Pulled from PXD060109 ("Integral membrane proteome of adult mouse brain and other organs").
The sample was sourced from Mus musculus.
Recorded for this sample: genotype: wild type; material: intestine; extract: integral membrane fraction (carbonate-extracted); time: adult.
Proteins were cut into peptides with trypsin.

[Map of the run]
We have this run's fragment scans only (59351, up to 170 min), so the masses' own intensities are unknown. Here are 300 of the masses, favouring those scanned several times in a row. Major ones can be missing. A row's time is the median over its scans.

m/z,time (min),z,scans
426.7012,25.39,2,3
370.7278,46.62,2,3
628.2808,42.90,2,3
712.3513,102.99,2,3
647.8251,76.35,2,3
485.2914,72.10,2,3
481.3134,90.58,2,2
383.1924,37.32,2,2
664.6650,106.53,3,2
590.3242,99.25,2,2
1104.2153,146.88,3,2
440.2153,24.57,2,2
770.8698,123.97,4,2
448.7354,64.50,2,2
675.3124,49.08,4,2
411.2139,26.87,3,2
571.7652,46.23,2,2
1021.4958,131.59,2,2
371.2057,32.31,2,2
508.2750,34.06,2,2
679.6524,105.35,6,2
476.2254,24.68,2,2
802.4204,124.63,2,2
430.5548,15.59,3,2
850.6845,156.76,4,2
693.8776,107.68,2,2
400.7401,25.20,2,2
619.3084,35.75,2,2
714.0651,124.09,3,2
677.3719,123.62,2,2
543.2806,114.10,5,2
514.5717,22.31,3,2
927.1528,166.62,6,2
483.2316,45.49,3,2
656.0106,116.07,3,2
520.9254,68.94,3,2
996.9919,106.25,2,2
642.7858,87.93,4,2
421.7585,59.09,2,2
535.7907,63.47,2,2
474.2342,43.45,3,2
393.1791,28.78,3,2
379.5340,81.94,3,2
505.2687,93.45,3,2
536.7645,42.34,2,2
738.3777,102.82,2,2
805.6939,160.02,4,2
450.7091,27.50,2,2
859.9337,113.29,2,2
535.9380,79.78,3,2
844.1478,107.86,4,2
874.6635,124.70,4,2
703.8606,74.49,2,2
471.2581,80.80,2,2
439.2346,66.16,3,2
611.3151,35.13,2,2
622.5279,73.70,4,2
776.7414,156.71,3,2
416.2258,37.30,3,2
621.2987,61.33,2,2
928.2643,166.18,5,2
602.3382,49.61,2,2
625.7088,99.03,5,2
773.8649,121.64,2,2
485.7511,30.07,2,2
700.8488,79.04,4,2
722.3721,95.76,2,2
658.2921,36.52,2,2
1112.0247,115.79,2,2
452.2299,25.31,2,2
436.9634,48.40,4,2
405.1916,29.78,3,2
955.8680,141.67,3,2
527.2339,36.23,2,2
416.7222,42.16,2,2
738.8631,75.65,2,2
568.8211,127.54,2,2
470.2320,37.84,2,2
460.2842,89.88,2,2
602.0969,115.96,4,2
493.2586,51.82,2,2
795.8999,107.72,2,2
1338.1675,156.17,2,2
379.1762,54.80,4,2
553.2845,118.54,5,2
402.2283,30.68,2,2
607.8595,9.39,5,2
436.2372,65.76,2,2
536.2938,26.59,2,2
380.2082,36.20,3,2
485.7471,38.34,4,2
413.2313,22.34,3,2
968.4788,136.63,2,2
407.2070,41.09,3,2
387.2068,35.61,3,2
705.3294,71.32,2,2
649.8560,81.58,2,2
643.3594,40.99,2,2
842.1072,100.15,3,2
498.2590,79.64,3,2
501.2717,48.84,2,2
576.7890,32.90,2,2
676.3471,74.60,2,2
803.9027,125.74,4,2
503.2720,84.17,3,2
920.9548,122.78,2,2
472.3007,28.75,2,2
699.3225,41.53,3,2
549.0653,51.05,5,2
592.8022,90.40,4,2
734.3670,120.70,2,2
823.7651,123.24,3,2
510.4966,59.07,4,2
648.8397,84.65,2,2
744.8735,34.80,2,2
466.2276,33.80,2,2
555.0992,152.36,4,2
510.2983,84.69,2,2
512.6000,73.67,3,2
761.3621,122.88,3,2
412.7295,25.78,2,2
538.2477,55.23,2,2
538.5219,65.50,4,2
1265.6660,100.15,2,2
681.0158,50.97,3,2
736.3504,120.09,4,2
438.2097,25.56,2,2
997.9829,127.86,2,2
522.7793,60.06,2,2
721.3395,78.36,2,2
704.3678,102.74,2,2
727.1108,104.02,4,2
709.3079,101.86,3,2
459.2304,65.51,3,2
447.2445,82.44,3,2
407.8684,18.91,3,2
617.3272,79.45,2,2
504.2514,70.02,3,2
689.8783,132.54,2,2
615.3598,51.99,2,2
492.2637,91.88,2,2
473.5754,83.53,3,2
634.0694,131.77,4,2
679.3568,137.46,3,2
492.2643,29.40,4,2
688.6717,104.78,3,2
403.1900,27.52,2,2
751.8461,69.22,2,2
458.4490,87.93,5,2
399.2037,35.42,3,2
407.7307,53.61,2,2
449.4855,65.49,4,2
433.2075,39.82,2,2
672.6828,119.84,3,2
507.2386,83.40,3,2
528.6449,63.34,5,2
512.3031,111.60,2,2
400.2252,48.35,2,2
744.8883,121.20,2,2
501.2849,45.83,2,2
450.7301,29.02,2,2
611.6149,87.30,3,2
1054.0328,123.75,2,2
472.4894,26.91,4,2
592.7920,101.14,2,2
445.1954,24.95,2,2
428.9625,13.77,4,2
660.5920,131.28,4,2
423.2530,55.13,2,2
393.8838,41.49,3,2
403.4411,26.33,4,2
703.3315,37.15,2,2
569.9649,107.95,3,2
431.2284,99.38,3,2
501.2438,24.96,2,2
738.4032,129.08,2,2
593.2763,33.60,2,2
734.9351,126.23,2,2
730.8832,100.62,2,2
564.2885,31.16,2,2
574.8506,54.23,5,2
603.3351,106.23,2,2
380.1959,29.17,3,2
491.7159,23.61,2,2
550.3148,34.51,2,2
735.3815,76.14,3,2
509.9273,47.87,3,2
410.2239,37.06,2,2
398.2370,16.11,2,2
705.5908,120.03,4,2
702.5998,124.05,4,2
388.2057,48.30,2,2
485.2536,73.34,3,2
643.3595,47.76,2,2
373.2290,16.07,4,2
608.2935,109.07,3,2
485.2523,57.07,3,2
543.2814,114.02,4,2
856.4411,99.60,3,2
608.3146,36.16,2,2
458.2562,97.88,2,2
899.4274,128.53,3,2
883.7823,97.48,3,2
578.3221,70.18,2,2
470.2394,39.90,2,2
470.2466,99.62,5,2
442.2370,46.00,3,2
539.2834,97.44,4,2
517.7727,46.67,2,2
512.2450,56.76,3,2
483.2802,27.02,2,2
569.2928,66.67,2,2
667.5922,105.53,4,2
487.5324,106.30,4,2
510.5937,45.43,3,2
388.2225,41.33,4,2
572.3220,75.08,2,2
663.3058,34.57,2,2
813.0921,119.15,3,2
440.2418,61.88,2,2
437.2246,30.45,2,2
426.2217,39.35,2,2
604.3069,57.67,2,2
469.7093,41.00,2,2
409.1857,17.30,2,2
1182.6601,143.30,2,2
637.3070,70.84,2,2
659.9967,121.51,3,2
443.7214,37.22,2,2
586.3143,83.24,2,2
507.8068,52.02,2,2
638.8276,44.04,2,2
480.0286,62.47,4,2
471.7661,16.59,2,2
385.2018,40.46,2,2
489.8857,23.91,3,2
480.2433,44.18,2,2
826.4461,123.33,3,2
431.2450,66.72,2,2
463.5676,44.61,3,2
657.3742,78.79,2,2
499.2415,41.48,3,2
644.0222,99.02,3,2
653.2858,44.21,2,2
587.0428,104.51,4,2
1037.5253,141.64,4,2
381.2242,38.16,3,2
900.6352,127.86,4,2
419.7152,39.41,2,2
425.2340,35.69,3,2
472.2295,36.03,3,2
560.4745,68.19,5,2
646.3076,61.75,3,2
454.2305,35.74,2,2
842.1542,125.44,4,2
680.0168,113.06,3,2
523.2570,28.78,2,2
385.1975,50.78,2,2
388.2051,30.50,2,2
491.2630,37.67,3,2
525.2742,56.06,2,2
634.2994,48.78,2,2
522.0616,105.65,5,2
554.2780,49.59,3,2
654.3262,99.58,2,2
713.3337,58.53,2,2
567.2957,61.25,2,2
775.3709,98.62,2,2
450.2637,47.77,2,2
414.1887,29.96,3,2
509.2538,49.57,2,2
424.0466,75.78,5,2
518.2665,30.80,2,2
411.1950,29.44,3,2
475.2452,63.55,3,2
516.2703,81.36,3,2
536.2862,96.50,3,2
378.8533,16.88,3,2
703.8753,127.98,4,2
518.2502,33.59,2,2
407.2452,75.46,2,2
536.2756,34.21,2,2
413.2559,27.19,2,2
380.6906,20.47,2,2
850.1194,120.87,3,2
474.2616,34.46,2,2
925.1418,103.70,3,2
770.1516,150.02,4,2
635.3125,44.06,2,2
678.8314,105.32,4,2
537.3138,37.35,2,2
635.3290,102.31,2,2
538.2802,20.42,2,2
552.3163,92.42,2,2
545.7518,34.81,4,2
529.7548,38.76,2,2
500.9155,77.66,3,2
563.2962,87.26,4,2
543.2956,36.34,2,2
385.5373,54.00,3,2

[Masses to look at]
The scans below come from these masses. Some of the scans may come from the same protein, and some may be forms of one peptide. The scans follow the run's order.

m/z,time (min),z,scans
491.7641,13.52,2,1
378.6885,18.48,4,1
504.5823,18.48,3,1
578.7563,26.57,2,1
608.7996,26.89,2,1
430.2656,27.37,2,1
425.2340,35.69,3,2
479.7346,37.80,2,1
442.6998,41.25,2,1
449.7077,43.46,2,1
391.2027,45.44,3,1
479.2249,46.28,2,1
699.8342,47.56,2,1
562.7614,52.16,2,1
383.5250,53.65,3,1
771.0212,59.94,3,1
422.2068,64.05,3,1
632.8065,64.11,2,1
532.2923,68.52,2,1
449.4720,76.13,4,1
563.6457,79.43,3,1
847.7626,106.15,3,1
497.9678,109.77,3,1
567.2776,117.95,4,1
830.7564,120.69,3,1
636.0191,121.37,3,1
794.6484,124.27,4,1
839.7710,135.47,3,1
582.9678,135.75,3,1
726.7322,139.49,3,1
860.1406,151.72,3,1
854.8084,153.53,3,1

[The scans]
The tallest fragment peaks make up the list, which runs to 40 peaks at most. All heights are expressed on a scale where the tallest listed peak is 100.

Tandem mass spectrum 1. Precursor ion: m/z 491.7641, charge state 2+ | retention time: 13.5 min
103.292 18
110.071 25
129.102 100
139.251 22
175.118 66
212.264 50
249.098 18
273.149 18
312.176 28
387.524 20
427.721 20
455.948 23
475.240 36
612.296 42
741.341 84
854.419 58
First choice: KLEHYHR - 99%
Fragment annotation:
- 110.071: imm(H)
- 175.118: y1
- 312.176: y2
- 427.721: y6(2+)
- 475.240: y3
- 612.296: y4
- 741.341: y5
- 854.419: y6

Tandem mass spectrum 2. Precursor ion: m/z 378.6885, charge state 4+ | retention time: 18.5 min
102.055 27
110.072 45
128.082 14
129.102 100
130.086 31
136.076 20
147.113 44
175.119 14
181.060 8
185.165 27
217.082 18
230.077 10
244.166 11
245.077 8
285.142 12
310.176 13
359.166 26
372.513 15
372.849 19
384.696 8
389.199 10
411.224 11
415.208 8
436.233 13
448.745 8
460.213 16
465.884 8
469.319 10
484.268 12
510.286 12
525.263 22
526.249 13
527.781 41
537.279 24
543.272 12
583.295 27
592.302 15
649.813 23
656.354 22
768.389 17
First choice: VNDESAKDKNTYK - 99%
Fragment annotation:
- 102.055: imm(E)
- 129.102: y1-H2O
- 130.086: y1-NH3
- 136.076: imm(Y)
- 147.113: y1
- 310.176: y2
- 384.696: y6(2+)
- 411.224: y3
- 448.745: y7(2+)
- 484.268: y8(2+)
- 525.263: y4
- 527.781: y9(2+)
- 583.295: y10-H2O(2+)
- 592.302: y10(2+)
- 649.813: y11(2+)
- 768.389: y6

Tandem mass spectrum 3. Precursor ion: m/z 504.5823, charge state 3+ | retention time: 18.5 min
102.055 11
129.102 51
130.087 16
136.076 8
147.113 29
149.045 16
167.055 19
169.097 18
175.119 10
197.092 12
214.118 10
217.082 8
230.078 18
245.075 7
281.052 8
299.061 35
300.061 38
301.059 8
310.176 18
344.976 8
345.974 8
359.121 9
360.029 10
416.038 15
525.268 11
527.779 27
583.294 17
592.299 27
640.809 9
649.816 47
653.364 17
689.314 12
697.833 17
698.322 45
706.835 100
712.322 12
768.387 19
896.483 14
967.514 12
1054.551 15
Same neutral mass as scan 2, at another charge and at about the same time. The peaks in common include that scan's y1, y2, y4, y6, y9(2+), y10(2+) and y11(2+).
First choice: VNDESAKDKNTYK - 99%
Fragment annotation:
- 102.055: imm(E)
- 129.102: y1-H2O
- 130.087: y1-NH3
- 136.076: imm(Y)
- 147.113: y1
- 197.092: b2-NH3
- 214.118: b2
- 217.082: int ES
- 230.078: int ND
- 245.075: int DE
- 310.176: y2
- 359.121: int NDE
- 525.268: y4
- 527.779: y9(2+)
- 583.294: y10-H2O(2+)
- 592.299: y10(2+)
- 640.809: y11-H2O(2+)
- 649.816: y11(2+)
- 653.364: y5
- 697.833: y12-H2O(2+)
- 698.322: y12-NH3(2+)
- 706.835: y12(2+)
- 768.387: y6
- 896.483: y7
- 967.514: y8
- 1054.551: y9

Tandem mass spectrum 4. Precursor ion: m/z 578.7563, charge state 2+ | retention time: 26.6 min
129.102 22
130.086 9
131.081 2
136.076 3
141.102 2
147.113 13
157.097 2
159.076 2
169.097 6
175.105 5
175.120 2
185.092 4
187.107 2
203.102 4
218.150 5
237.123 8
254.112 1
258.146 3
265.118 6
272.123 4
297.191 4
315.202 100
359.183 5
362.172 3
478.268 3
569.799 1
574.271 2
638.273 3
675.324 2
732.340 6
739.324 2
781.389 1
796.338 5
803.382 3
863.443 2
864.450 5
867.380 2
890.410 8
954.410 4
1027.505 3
First choice: TTSAGTGGM[Oxidation]W[Oxidation]R - 40%; else other - 60%
Fragment annotation:
- 175.105: a2
- 175.120: y1
- 185.092: b2-H2O
- 203.102: b2
- 272.123: b3-H2O
- 359.183: y2-H2O
- 574.271: y5-CH4SO
- 638.273: y5
- 675.324: y6-CH4SO
- 732.340: y7-CH4SO
- 739.324: y6
- 796.338: y7
- 803.382: y8-CH4SO
- 867.380: y8
- 890.410: y9-CH4SO
- 954.410: y9

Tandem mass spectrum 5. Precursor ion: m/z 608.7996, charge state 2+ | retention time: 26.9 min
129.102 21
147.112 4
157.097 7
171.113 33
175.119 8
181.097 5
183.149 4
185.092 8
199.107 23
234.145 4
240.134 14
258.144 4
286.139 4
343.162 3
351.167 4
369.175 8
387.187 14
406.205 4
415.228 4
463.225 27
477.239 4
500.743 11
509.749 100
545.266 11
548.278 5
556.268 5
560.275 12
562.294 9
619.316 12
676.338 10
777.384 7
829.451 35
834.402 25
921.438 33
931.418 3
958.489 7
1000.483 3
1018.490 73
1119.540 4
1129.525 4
First choice: PTPSGTNVGSSGR - 99%
Fragment annotation:
- 129.102: int VG-CO
- 157.097: int VG
- 171.113: a2
- 175.119: y1
- 181.097: b2-H2O
- 185.092: int PS
- 199.107: b2
- 286.139: int TPS
- 343.162: int TPSG
- 406.205: y4
- 463.225: y5
- 500.743: y11-H2O(2+)
- 509.749: y11(2+)
- 545.266: y6-NH3
- 556.268: int PSGTNV
- 560.275: y12(2+)
- 562.294: y6
- 676.338: y7
- 777.384: y8
- 834.402: y9
- 921.438: y10
- 1000.483: y11-H2O
- 1018.490: y11
- 1119.540: y12

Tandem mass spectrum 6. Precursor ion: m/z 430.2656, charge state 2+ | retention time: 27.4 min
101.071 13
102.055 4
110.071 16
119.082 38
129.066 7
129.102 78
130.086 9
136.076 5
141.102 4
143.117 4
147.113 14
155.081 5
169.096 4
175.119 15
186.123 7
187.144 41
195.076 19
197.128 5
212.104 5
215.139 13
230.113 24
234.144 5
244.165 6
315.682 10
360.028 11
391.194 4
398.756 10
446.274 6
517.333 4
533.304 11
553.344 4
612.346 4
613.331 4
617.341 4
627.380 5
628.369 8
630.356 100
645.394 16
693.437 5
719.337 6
First choice: TLQELKK - 98%
Fragment annotation:
- 101.071: imm(Q)
- 102.055: imm(E)
- 129.102: y1-H2O
- 130.086: y1-NH3
- 147.113: y1
- 187.144: a2
- 197.128: b2-H2O
- 215.139: b2
- 517.333: y4
- 627.380: y5-H2O
- 628.369: y5-NH3
- 645.394: y5

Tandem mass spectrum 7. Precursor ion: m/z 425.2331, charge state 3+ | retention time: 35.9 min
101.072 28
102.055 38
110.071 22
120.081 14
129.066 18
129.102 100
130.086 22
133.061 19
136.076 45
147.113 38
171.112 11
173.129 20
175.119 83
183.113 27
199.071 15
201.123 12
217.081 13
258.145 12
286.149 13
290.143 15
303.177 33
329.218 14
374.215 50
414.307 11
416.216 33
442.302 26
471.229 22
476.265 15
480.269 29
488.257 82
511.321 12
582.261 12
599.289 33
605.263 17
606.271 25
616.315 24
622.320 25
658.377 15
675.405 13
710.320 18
First choice: KLSISEQNAQR - 99%
Fragment annotation:
- 101.072: imm(Q)
- 102.055: imm(E)
- 175.119: y1
- 286.149: y2-NH3
- 303.177: y2
- 329.218: b3
- 374.215: y3
- 414.307: a4
- 442.302: b4
- 471.229: y4-NH3
- 488.257: y4
- 511.321: b5-H2O
- 599.289: y5-NH3
- 616.315: y5
- 658.377: b6

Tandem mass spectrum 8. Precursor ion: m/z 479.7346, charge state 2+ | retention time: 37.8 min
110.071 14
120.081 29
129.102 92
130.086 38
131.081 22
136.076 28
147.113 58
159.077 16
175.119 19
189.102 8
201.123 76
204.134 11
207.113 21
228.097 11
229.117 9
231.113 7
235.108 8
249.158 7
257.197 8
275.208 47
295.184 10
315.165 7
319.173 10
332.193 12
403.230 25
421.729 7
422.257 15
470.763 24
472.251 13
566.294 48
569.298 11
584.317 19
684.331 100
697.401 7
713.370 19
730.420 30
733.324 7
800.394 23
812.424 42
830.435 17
First choice: ASSFYAQGK - 99%
Fragment annotation:
- 120.081: imm(F)
- 129.102: y1-H2O
- 130.086: y1-NH3
- 131.081: a2
- 136.076: imm(Y)
- 147.113: y1
- 159.077: b2
- 204.134: y2
- 228.097: b3-H2O
- 315.165: y3-NH3
- 332.193: y3
- 403.230: y4
- 566.294: y5
- 800.394: y7

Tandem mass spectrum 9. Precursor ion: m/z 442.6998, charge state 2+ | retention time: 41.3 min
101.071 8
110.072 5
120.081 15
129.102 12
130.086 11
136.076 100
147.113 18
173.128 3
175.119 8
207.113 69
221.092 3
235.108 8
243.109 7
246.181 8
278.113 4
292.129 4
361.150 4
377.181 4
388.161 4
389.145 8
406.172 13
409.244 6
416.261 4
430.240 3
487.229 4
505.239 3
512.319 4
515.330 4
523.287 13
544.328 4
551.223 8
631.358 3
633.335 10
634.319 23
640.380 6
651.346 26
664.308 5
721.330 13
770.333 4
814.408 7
First choice: YGLSC[Carbamidomethyl]ER - 95%
Fragment annotation:
- 136.076: imm(Y)
- 175.119: y1
- 221.092: b2
- 551.223: y4
- 664.308: y5
- 721.330: y6

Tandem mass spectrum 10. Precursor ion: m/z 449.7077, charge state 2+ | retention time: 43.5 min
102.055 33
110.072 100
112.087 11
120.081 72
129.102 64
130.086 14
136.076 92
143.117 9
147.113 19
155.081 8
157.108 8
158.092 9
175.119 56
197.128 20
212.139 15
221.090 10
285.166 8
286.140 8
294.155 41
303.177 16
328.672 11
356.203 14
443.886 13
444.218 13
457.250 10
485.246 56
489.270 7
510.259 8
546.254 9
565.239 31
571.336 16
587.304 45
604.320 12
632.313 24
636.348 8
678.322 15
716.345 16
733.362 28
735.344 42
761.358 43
Against scan 9, this peptide measures about 14.02 Da heavier. Recurring here: that scan's b2 and y1. Moved by the same mass: that scan's y4 to 565.239, y5 to 678.322, y6 to 735.344.
First choice: YGLSC[Propionamide]ER - 70%; else other - 30%
Fragment annotation:
- 102.055: imm(E)
- 112.087: imm(R-NH3)
- 136.076: imm(Y)
- 157.108: y1-H2O
- 158.092: y1-NH3
- 175.119: y1
- 221.090: b2
- 565.239: y4
- 678.322: y5
- 735.344: y6

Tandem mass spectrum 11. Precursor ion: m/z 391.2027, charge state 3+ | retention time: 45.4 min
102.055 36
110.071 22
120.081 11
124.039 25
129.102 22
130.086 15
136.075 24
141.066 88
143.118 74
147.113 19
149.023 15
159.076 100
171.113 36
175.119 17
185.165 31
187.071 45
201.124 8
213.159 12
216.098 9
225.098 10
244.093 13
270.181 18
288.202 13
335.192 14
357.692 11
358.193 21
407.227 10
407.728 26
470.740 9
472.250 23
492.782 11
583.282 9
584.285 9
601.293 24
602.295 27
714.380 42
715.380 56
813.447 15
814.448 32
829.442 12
First choice: unknown
Part of the spectrum fits: GEGLVLEHSTK (3+), giving y1 147.113, b2 187.071, b3 244.093, y3 335.192, y4 472.250, y5 601.293, y6 714.380, y7 813.447

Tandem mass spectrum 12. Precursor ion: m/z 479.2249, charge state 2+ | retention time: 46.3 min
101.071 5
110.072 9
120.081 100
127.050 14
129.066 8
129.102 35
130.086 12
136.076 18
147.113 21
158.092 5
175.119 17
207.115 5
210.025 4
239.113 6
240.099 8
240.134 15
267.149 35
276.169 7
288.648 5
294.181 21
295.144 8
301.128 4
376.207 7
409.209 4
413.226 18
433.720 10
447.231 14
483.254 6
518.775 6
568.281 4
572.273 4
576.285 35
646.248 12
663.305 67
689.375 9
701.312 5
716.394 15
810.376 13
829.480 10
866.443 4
First choice: FFSEGTNR - 98%
Fragment annotation:
- 120.081: imm(F)
- 158.092: y1-NH3
- 175.119: y1
- 267.149: a2
- 295.144: b2
- 447.231: y4
- 663.305: y6
- 810.376: y7

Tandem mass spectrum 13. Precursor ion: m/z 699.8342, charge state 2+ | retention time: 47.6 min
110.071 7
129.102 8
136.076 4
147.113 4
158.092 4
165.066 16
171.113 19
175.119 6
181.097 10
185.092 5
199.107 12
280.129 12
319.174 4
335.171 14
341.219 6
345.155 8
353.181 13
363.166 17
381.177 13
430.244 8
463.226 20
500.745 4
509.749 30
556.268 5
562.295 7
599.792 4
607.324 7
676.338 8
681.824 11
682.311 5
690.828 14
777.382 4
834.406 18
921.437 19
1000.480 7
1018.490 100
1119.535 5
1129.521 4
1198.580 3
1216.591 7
Relative to scan 5, this peptide measures about 182.07 Da heavier. Shared peaks include scan 5's y6, y7, y8, y9, y10, y11, y11(2+) and y12. Moved by the same mass: that scan's b2 to 381.177 (b4 here).
First choice: [Formyl]-PGPTPSGTNVGSSGR - 85%; else other - 15%
Fragment annotation:
- 158.092: y1-NH3
- 165.066: b2-H2O
- 171.113: int PT-CO
- 175.119: y1
- 181.097: int PT-H2O
- 185.092: int PS
- 199.107: int PT
- 280.129: b3
- 319.174: y3
- 353.181: a4
- 363.166: b4-H2O
- 381.177: b4
- 463.226: y5
- 500.745: y11-H2O(2+)
- 509.749: y11(2+)
- 562.295: y6
- 599.792: y13-H2O(2+)
- 676.338: y7
- 690.828: p-H2O(2+)
- 777.382: y8
- 834.406: y9
- 921.437: y10
- 1000.480: y11-H2O
- 1018.490: y11
- 1119.535: y12
- 1198.580: y13-H2O
- 1216.591: y13

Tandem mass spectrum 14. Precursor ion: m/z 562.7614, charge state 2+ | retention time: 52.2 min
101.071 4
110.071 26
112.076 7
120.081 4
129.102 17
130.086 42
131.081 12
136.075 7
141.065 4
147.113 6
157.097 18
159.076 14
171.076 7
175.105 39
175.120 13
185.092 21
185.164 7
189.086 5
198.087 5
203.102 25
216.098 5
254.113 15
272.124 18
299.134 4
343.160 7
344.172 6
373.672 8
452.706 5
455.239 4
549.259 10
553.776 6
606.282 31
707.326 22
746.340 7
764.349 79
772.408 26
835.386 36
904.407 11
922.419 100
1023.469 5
First choice: TTSAGTGGMWR - 99%
Fragment annotation:
- 131.081: int SA-CO
- 141.065: int SA-H2O
- 159.076: int SA
- 171.076: int TS-H2O
- 175.105: a2
- 175.120: y1
- 185.092: b2-H2O
- 189.086: int TS
- 198.087: int SAG-H2O
- 203.102: b2
- 216.098: int SAG
- 272.124: b3-H2O
- 343.160: b4-H2O
- 344.172: y2-NH3
- 373.672: y7-H2O(2+)
- 452.706: y9-H2O(2+)
- 549.259: y4
- 606.282: y5
- 707.326: y6
- 746.340: y7-H2O
- 764.349: y7
- 835.386: y8
- 904.407: y9-H2O
- 922.419: y9
- 1023.469: y10

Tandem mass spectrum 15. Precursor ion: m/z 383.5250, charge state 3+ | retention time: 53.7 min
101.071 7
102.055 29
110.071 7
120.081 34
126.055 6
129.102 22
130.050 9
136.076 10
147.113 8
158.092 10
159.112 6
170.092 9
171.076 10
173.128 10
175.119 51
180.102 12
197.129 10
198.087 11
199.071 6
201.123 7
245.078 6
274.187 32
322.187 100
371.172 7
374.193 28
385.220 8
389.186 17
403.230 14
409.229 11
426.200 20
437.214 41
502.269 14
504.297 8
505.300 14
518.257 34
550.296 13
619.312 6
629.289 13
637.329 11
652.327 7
First choice: KMELEDEVR - 99%
Fragment annotation:
- 102.055: imm(E)
- 158.092: y1-NH3
- 175.119: y1
- 274.187: y2
- 371.172: b3-H2O
- 385.220: y3-H2O
- 389.186: b3
- 403.230: y3
- 502.269: b4
- 518.257: y4
- 629.289: y5-H2O

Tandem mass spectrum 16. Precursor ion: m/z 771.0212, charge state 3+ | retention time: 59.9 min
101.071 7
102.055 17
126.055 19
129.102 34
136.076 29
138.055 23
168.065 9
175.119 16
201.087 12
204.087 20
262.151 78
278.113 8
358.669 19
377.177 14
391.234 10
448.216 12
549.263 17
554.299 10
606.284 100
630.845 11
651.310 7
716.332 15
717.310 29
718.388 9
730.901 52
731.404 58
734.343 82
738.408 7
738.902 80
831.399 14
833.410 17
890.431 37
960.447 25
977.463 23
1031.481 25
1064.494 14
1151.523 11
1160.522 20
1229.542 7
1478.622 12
First choice: KYVYNYEAESSSGVQGTADSR - 99%
Fragment annotation:
- 101.071: imm(Q)
- 102.055: imm(E)
- 136.076: imm(Y)
- 175.119: y1
- 201.087: int EA
- 262.151: y2
- 278.113: int YN
- 358.669: y7-H2O(2+)
- 377.177: y3
- 391.234: b3
- 448.216: y4
- 549.263: y5
- 554.299: b4
- 606.284: y6
- 651.310: b5-NH3
- 716.332: y7-H2O
- 717.310: y7-NH3
- 734.343: y7
- 831.399: b6
- 833.410: y8
- 890.431: y9
- 960.447: b7
- 977.463: y10
- 1031.481: b8
- 1064.494: y11
- 1151.523: y12
- 1160.522: b9
- 1229.542: b10-H2O

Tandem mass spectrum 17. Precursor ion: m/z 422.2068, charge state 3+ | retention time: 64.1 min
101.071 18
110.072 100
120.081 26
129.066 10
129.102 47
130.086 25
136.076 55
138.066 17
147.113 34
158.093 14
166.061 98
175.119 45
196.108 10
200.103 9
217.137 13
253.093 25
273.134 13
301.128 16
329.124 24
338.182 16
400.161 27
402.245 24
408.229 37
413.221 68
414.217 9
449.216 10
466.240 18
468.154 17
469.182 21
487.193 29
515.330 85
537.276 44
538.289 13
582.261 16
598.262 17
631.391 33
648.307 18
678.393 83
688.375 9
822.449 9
First choice: DHFSLQAQYR - 99%
Fragment annotation:
- 101.071: imm(Q)
- 110.072: imm(H)
- 120.081: imm(F)
- 136.076: imm(Y)
- 158.093: y1-NH3
- 175.119: y1
- 253.093: b2
- 338.182: y2
- 400.161: b3
- 449.216: y3-NH3
- 466.240: y3
- 469.182: b4-H2O
- 487.193: b4
- 537.276: y4
- 582.261: b5-H2O
- 648.307: y5-NH3

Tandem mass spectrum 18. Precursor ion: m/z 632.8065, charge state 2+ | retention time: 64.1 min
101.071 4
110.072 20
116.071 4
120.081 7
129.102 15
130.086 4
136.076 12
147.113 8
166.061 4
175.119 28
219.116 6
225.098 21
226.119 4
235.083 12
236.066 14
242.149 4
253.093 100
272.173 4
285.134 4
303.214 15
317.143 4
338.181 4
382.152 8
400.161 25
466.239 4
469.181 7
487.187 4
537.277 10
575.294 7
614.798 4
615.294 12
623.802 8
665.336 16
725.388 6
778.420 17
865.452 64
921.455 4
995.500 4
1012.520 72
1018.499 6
Same neutral mass as scan 17, in a different charge state and at about the same time. Recurring here: scan 17's b2, b3, y1, y2, y3 and y4.
First choice: DHFSLQAQYR - 99%
Fragment annotation:
- 101.071: imm(Q)
- 110.072: imm(H)
- 120.081: imm(F)
- 136.076: imm(Y)
- 175.119: y1
- 225.098: a2
- 235.083: b2-H2O
- 242.149: int LQ
- 253.093: b2
- 285.134: int HF
- 338.181: y2
- 382.152: b3-H2O
- 400.161: b3
- 466.239: y3
- 469.181: b4-H2O
- 537.277: y4
- 575.294: y9(2+)
- 623.802: p-H2O(2+)
- 665.336: y5
- 778.420: y6
- 865.452: y7
- 995.500: y8-NH3
- 1012.520: y8

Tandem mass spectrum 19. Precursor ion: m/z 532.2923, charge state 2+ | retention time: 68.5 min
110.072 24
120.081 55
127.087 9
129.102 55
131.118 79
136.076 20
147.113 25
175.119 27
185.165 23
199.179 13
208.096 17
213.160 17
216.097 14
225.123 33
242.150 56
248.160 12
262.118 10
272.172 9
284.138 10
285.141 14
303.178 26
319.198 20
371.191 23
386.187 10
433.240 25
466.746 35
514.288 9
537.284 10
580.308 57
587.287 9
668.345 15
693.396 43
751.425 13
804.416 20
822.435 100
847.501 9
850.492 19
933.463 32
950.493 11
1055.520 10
First choice: LQEIFNTAK - 99%
Fragment annotation:
- 120.081: imm(F)
- 129.102: y1-H2O
- 147.113: y1
- 216.097: int NT
- 225.123: b2-NH3
- 242.150: b2
- 262.118: int FN
- 319.198: y3
- 371.191: b3
- 433.240: y4
- 466.746: y8-H2O(2+)
- 580.308: y5
- 693.396: y6
- 804.416: y7-H2O
- 822.435: y7
- 933.463: y8-NH3
- 950.493: y8

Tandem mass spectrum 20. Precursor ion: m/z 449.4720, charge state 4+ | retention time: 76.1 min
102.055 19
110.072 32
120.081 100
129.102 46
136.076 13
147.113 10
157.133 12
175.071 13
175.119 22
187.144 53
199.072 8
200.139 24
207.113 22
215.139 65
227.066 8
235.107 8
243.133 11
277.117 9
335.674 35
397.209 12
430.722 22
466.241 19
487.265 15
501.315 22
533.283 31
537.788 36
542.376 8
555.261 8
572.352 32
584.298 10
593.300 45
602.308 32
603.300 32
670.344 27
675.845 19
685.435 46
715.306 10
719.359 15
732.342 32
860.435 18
First choice: LEDSFETLKEHYQR - 99%
Fragment annotation:
- 102.055: imm(E)
- 110.072: imm(H)
- 120.081: imm(F)
- 136.076: imm(Y)
- 175.119: y1
- 207.113: int SF-CO
- 215.139: a2
- 235.107: int SF
- 243.133: b2
- 277.117: int FE
- 430.722: y6(2+)
- 466.241: y3
- 487.265: y7(2+)
- 537.788: y8(2+)
- 593.300: y9-H2O(2+)
- 602.308: y9(2+)
- 603.300: y4
- 675.845: y10(2+)
- 719.359: y11(2+)
- 732.342: y5
- 860.435: y6

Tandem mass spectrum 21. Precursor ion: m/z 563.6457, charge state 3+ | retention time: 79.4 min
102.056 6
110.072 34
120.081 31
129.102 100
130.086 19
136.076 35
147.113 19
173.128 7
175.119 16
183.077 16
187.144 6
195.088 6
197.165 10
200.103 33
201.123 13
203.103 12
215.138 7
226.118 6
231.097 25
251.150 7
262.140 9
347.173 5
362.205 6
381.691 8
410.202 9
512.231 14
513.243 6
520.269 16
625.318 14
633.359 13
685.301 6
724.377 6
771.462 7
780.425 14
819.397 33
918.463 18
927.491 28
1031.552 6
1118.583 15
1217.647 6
First choice: KITEVSLVGHLSYDK - 99%
Fragment annotation:
- 102.056: imm(E)
- 110.072: imm(H)
- 129.102: y1-H2O
- 130.086: y1-NH3
- 136.076: imm(Y)
- 147.113: y1
- 262.140: y2
- 381.691: y6(2+)
- 410.202: y7(2+)
- 512.231: y4
- 625.318: y5
- 724.377: y13(2+)
- 771.462: b7
- 819.397: y7
- 918.463: y8
- 1031.552: y9
- 1118.583: y10
- 1217.647: y11

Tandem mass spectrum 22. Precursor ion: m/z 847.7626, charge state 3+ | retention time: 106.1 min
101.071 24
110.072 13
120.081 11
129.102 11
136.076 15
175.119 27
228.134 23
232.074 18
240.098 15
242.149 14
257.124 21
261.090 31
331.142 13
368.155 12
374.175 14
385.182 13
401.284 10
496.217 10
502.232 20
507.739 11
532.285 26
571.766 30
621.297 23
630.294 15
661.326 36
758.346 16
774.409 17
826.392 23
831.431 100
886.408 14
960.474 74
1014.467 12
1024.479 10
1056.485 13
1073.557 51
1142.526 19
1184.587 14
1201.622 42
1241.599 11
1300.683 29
First choice: MELQQQQQQVVQLEGLENATAR - 99%
Fragment annotation:
- 101.071: imm(Q)
- 175.119: y1
- 228.134: int QV
- 242.149: int LQ
- 257.124: int QQ
- 261.090: b2
- 374.175: b3
- 385.182: int QQQ
- 502.232: b4
- 532.285: y5
- 630.294: b5
- 661.326: y6
- 758.346: b6
- 774.409: y7
- 831.431: y8
- 886.408: b7
- 960.474: y9
- 1014.467: b8
- 1073.557: y10
- 1142.526: b9
- 1184.587: y11-NH3
- 1201.622: y11
- 1241.599: b10
- 1300.683: y12

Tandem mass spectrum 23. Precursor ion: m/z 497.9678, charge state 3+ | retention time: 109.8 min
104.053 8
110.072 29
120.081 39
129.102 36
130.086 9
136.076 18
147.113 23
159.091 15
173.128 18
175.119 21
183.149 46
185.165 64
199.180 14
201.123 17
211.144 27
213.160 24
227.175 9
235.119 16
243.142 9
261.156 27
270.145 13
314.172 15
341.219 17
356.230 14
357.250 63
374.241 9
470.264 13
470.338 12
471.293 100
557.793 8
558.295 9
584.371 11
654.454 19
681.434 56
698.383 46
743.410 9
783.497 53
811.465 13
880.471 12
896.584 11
First choice: NKINIDIPLPLGGK - 99%
Fragment annotation:
- 129.102: y1-H2O
- 130.086: y1-NH3
- 147.113: y1
- 243.142: b2
- 261.156: y3
- 341.219: y7(2+)
- 356.230: b3
- 374.241: y4
- 470.264: b4
- 471.293: y5
- 584.371: y6
- 681.434: y7
- 698.383: b6
- 811.465: b7
Likely co-fragmented peptide: VLEALLPLK (2+), giving b2 213.160, y3 357.250, y6 654.454, y7 783.497, y8 896.584

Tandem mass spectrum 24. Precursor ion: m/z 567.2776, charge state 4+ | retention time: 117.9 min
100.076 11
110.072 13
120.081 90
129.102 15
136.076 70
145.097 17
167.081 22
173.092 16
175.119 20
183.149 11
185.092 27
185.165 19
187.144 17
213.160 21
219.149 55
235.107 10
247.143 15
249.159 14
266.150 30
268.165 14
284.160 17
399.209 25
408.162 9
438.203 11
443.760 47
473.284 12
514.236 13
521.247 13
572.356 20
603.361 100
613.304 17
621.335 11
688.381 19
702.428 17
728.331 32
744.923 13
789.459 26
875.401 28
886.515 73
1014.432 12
First choice: ATLYALSHAVNSYFDVDHSR - 90%
Fragment annotation:
- 110.072: imm(H)
- 120.081: imm(F)
- 136.076: imm(Y)
- 145.097: a2
- 173.092: b2
- 175.119: y1
- 268.165: b3-H2O
- 399.209: y3
- 438.203: y7(2+)
- 514.236: y4
- 613.304: y5
- 728.331: y6
- 875.401: y7
Likely co-fragmented peptide: VFPSVPLFAR (2+), giving b2 247.143, y5 603.361, y6 702.428, y7 789.459, y8 886.515

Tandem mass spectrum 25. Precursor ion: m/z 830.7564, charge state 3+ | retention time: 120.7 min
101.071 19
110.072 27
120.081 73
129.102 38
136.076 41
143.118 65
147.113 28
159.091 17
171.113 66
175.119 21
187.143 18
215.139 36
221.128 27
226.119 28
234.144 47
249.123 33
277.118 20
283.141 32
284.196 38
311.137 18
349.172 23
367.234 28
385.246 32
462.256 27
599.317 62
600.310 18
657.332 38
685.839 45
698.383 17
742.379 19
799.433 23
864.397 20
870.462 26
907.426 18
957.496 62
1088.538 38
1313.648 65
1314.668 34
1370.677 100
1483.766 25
First choice: GLLTFETSSALGPQMSATVHLDSK - 99%
Fragment annotation:
- 101.071: imm(Q)
- 110.072: imm(H)
- 120.081: imm(F)
- 129.102: y1-H2O
- 143.118: a2
- 147.113: y1
- 171.113: b2
- 187.143: int LT-CO
- 215.139: int LT
- 221.128: int TF-CO
- 226.119: int PQ
- 234.144: y2
- 249.123: int TF
- 277.118: int FE
- 283.141: int GPQ
- 284.196: b3
- 349.172: y3
- 367.234: b4-H2O
- 385.246: b4
- 462.256: y4
- 599.317: y5
- 657.332: y12(2+)
- 685.839: y13(2+)
- 698.383: y6
- 742.379: y14(2+)
- 799.433: y7
- 870.462: y8
- 957.496: y9
- 1088.538: y10
- 1313.648: y12
- 1370.677: y13
- 1483.766: y14

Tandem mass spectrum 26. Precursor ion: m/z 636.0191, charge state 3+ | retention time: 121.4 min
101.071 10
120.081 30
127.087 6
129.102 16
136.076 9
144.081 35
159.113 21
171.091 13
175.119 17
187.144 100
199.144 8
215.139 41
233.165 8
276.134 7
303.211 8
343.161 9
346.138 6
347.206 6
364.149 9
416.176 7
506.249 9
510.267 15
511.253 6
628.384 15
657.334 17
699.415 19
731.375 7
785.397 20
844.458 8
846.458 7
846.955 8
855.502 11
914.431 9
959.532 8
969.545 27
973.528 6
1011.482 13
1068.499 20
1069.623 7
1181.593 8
First choice: TILFDTFVNGVAPVEKR - 90%
Fragment annotation:
- 120.081: imm(F)
- 175.119: y1
- 187.144: a2
- 215.139: b2
- 303.211: y2
- 346.138: int FDT-H2O
- 364.149: int FDT
- 628.384: y5
- 699.415: y6
- 846.458: y15(2+)
- 846.955: y15(2+) isotope
- 855.502: y8
- 969.545: y9

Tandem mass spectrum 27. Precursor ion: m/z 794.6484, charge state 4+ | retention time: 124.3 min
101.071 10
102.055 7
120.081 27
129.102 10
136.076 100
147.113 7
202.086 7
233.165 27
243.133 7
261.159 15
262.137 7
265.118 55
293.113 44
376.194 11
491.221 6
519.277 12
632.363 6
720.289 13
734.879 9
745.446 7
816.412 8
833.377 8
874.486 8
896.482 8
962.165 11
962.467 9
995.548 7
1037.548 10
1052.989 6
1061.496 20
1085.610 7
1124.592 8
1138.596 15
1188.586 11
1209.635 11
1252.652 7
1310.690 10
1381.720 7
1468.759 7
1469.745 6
First choice: YELELRPTGEVEQYSATATYELLKEDK - 99%
Fragment annotation:
- 101.071: imm(Q)
- 102.055: imm(E)
- 129.102: y1-H2O
- 136.076: imm(Y)
- 147.113: y1
- 243.133: int EL
- 262.137: y2
- 265.118: a2
- 293.113: b2
- 519.277: y4
- 632.363: y5
- 734.879: y13(2+)
- 745.446: y6
- 816.412: y14(2+)
- 874.486: y7
- 1037.548: y8
- 1061.496: b19-NH3(2+)
- 1138.596: y9
- 1188.586: b10
- 1209.635: y10
- 1310.690: y11
- 1381.720: y12
- 1468.759: y13
Likely co-fragmented peptide: IFFSDIHFGNIQQINDDGSGR (3+), giving b2 261.159, y4 376.194, y5 491.221, y7 720.289, y8 833.377

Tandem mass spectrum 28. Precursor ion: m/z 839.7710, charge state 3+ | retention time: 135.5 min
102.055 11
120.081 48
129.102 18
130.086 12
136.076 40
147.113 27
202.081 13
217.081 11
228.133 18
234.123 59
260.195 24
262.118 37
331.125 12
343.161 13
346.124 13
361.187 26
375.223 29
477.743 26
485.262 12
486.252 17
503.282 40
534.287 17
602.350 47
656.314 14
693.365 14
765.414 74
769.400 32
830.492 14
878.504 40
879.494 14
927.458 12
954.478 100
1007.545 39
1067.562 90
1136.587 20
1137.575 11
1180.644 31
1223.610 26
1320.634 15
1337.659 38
First choice: NFVASHIANILNSEELYVQDLK - 99%
Fragment annotation:
- 102.055: imm(E)
- 120.081: imm(F)
- 129.102: y1-H2O
- 130.086: y1-NH3
- 136.076: imm(Y)
- 147.113: y1
- 202.081: int NS
- 217.081: int SE
- 228.133: int NI
- 234.123: a2
- 260.195: y2
- 262.118: b2
- 331.125: int NSE
- 343.161: int VQD
- 346.124: int SEE
- 361.187: b3
- 375.223: y3
- 477.743: b9(2+)
- 486.252: y4-NH3
- 503.282: y4
- 534.287: b10(2+)
- 602.350: y5
- 656.314: b6
- 765.414: y6
- 769.400: b7
- 878.504: y7
- 954.478: b9
- 1007.545: y8
- 1067.562: b10
- 1136.587: y9
- 1180.644: b11
- 1223.610: y10
- 1320.634: y11-NH3
- 1337.659: y11

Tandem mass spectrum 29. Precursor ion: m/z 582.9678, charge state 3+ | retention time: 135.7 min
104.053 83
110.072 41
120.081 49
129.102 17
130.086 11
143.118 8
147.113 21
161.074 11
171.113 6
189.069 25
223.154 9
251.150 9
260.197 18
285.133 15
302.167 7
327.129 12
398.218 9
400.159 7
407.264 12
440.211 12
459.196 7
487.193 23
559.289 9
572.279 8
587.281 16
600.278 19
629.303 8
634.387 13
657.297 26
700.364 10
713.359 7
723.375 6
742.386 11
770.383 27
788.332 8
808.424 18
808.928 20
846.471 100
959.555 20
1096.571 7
First choice: MGLSDFHIPDNLFLK - 99%
Fragment annotation:
- 104.053: imm(M)
- 110.072: imm(H)
- 120.081: imm(F)
- 129.102: y1-H2O
- 130.086: y1-NH3
- 143.118: int GL-CO
- 147.113: y1
- 161.074: a2
- 171.113: int GL
- 189.069: b2
- 223.154: int HI-CO
- 251.150: int HI
- 260.197: y2
- 285.133: int FH
- 327.129: int PDN
- 398.218: int FHI
- 400.159: int DFH
- 407.264: y3
- 440.211: int IPDN
- 487.193: int SDFH
- 587.281: int PDNLF
- 634.387: y5
- 700.364: int PDNLFL
- 723.375: y12(2+)
- 788.332: b7
- 808.424: y14(2+)
- 808.928: y14(2+) isotope
- 846.471: y7
- 959.555: y8

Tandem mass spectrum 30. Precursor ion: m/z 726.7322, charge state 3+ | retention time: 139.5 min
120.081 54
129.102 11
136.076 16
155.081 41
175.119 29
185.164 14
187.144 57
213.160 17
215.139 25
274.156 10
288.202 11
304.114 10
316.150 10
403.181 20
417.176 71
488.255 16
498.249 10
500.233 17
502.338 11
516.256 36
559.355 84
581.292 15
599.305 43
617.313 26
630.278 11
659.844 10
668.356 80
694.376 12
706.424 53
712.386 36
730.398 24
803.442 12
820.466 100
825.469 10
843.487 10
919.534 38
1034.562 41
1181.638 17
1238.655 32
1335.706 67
First choice: TLSSEVLIPGFDVNFGTILR - 99%
Fragment annotation:
- 120.081: imm(F)
- 155.081: int PG
- 175.119: y1
- 185.164: int VL-CO
- 187.144: a2
- 213.160: int VL
- 215.139: b2
- 288.202: y2
- 304.114: int SSE
- 316.150: int SEV
- 403.181: int SSEV
- 417.176: int PGFD
- 500.233: b5-H2O
- 502.338: y4
- 559.355: y5
- 599.305: b6-H2O
- 617.313: b6
- 659.844: y12-NH3(2+)
- 668.356: y12(2+)
- 706.424: y6
- 712.386: b7-H2O
- 730.398: b7
- 803.442: y7-NH3
- 820.466: y7
- 825.469: b8-H2O
- 843.487: b8
- 919.534: y8
- 1034.562: y9
- 1181.638: y10
- 1238.655: y11
- 1335.706: y12

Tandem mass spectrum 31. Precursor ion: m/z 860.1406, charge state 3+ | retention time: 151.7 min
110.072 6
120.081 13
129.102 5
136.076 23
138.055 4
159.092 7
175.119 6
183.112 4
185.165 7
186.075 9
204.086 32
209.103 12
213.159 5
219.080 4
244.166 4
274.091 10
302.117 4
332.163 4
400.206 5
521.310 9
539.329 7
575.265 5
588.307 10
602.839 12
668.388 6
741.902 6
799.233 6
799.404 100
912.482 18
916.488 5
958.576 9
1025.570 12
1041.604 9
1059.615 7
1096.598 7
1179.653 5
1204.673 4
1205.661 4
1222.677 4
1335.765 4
First choice: AHPLLVDIVTYLM[Oxidation]ALIPNPSTQR - 99%
Fragment annotation:
- 110.072: imm(H)
- 136.076: imm(Y)
- 175.119: y1
- 185.165: int LV-CO
- 209.103: b2
- 213.159: int LV
- 219.080: int M[Oxidation]A
- 332.163: int LM[Oxidation]A
- 400.206: y7(2+)
- 521.310: b10-H2O(2+)
- 588.307: y5
- 602.839: b11-H2O(2+)
- 668.388: b12(2+)
- 741.902: b13(2+)
- 799.404: y7
- 912.482: y8
- 958.576: b9
- 1025.570: y9
- 1041.604: b10-H2O
- 1059.615: b10
- 1096.598: y10
- 1204.673: b11-H2O
- 1222.677: b11
- 1335.765: b12

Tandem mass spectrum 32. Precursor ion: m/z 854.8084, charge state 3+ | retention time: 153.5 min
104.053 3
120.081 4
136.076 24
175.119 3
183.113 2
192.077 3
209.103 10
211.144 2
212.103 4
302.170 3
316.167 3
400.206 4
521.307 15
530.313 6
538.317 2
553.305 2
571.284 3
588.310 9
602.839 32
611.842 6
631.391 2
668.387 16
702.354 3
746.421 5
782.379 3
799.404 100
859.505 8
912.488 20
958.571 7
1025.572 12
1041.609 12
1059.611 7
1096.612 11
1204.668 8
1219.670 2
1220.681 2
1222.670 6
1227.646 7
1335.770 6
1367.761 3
Compared with scan 31, this peptide measures about 16.00 Da lighter. Shared peaks include scan 31's b12(2+), y1, y5, y7, y7(2+), y8, y9 and y10.
First choice: AHPLLVDIVTYLMALIPNPSTQR - 99%
Fragment annotation:
- 104.053: imm(M)
- 136.076: imm(Y)
- 175.119: y1
- 209.103: b2
- 211.144: int PL
- 212.103: int PN
- 316.167: int LMA
- 400.206: y7(2+)
- 521.307: b10-H2O(2+)
- 530.313: b10(2+)
- 571.284: y5-NH3
- 588.310: y5
- 602.839: b11-H2O(2+)
- 611.842: b11(2+)
- 631.391: b6
- 668.387: b12(2+)
- 702.354: y6
- 746.421: b7
- 782.379: y7-NH3
- 799.404: y7
- 859.505: b8
- 912.488: y8
- 958.571: b9
- 1025.572: y9
- 1041.609: b10-H2O
- 1059.611: b10
- 1096.612: y10
- 1204.668: b11-H2O
- 1227.646: y11
- 1335.770: b12

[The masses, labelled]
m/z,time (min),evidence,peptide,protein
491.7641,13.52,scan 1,KLEHYHR,Tmcc1
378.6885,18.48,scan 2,VNDESAKDKNTYK,Apob
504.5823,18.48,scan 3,VNDESAKDKNTYK,Apob
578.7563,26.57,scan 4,TTSAGTGGM[Oxidation]W[Oxidation]R (only a guess),"Sec61b, if the peptide is right"
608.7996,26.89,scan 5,PTPSGTNVGSSGR,Sec61b
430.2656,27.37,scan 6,TLQELKK,Apob
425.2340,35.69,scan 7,KLSISEQNAQR,Apob
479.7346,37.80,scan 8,ASSFYAQGK,Apob
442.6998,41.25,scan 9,YGLSC[Carbamidomethyl]ER,Apob
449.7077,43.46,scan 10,YGLSC[Propionamide]ER (uncertain),"Apob, if the peptide is right"
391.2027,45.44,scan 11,unassigned,-
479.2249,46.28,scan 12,FFSEGTNR,Apob
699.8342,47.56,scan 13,[Formyl]-PGPTPSGTNVGSSGR,Sec61b
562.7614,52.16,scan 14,TTSAGTGGMWR,Sec61b
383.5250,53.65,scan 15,KMELEDEVR,Apob
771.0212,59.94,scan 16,KYVYNYEAESSSGVQGTADSR,Apob
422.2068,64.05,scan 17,DHFSLQAQYR,Apob
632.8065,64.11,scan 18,DHFSLQAQYR,Apob
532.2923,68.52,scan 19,LQEIFNTAK,Apob
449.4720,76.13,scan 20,LEDSFETLKEHYQR,Tmcc1
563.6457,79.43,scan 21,KITEVSLVGHLSYDK,Apob
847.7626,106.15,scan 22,MELQQQQQQVVQLEGLENATAR,Tmcc1
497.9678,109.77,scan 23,NKINIDIPLPLGGK,Apob
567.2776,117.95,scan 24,ATLYALSHAVNSYFDVDHSR,Apob
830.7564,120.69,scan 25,GLLTFETSSALGPQMSATVHLDSK,Apob
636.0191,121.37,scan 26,TILFDTFVNGVAPVEKR,Apob
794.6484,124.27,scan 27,YELELRPTGEVEQYSATATYELLKEDK,Apob
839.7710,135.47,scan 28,NFVASHIANILNSEELYVQDLK,Apob
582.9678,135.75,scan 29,MGLSDFHIPDNLFLK,Apob
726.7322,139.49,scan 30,TLSSEVLIPGFDVNFGTILR,Apob
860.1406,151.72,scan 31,AHPLLVDIVTYLM[Oxidation]ALIPNPSTQR,Apob
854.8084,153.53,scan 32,AHPLLVDIVTYLMALIPNPSTQR,Apob

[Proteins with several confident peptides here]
- Scans 1, 20 and 22: 3 peptides of Transmembrane and coiled-coil domains protein 1 (Tmcc1, Q69ZZ6). These scans cover residues 294-300, 472-485 and 558-579 of its 649 residues.
- Scans 2, 3, 6, 7, 8, 9, 12, 15, 16, 17, 18, 19, 21, 23, 24, 25, 26, 27, 28, 29, 30, 31 and 32: 20 peptides of Apolipoprotein B-100 (Apob, E9Q414). These scans cover residues 51-71, 298-305, 328-344, 403-434, 440-459, 533-558, 591-612, 1001-1027, 1059-1091, 1100-1114, 1266-1280, 1292-1305, 1381-1390, 1451-1474 and 1492-1507 of its 4505 residues. Scan 10 may belong here too.
- Scans 5, 13 and 14: 3 peptides of Protein transport protein Sec61 subunit beta (Sec61b, Q9CQS8). These scans cover residues 2-16 and 47-57 of its 96 residues. Scan 4 may belong here too.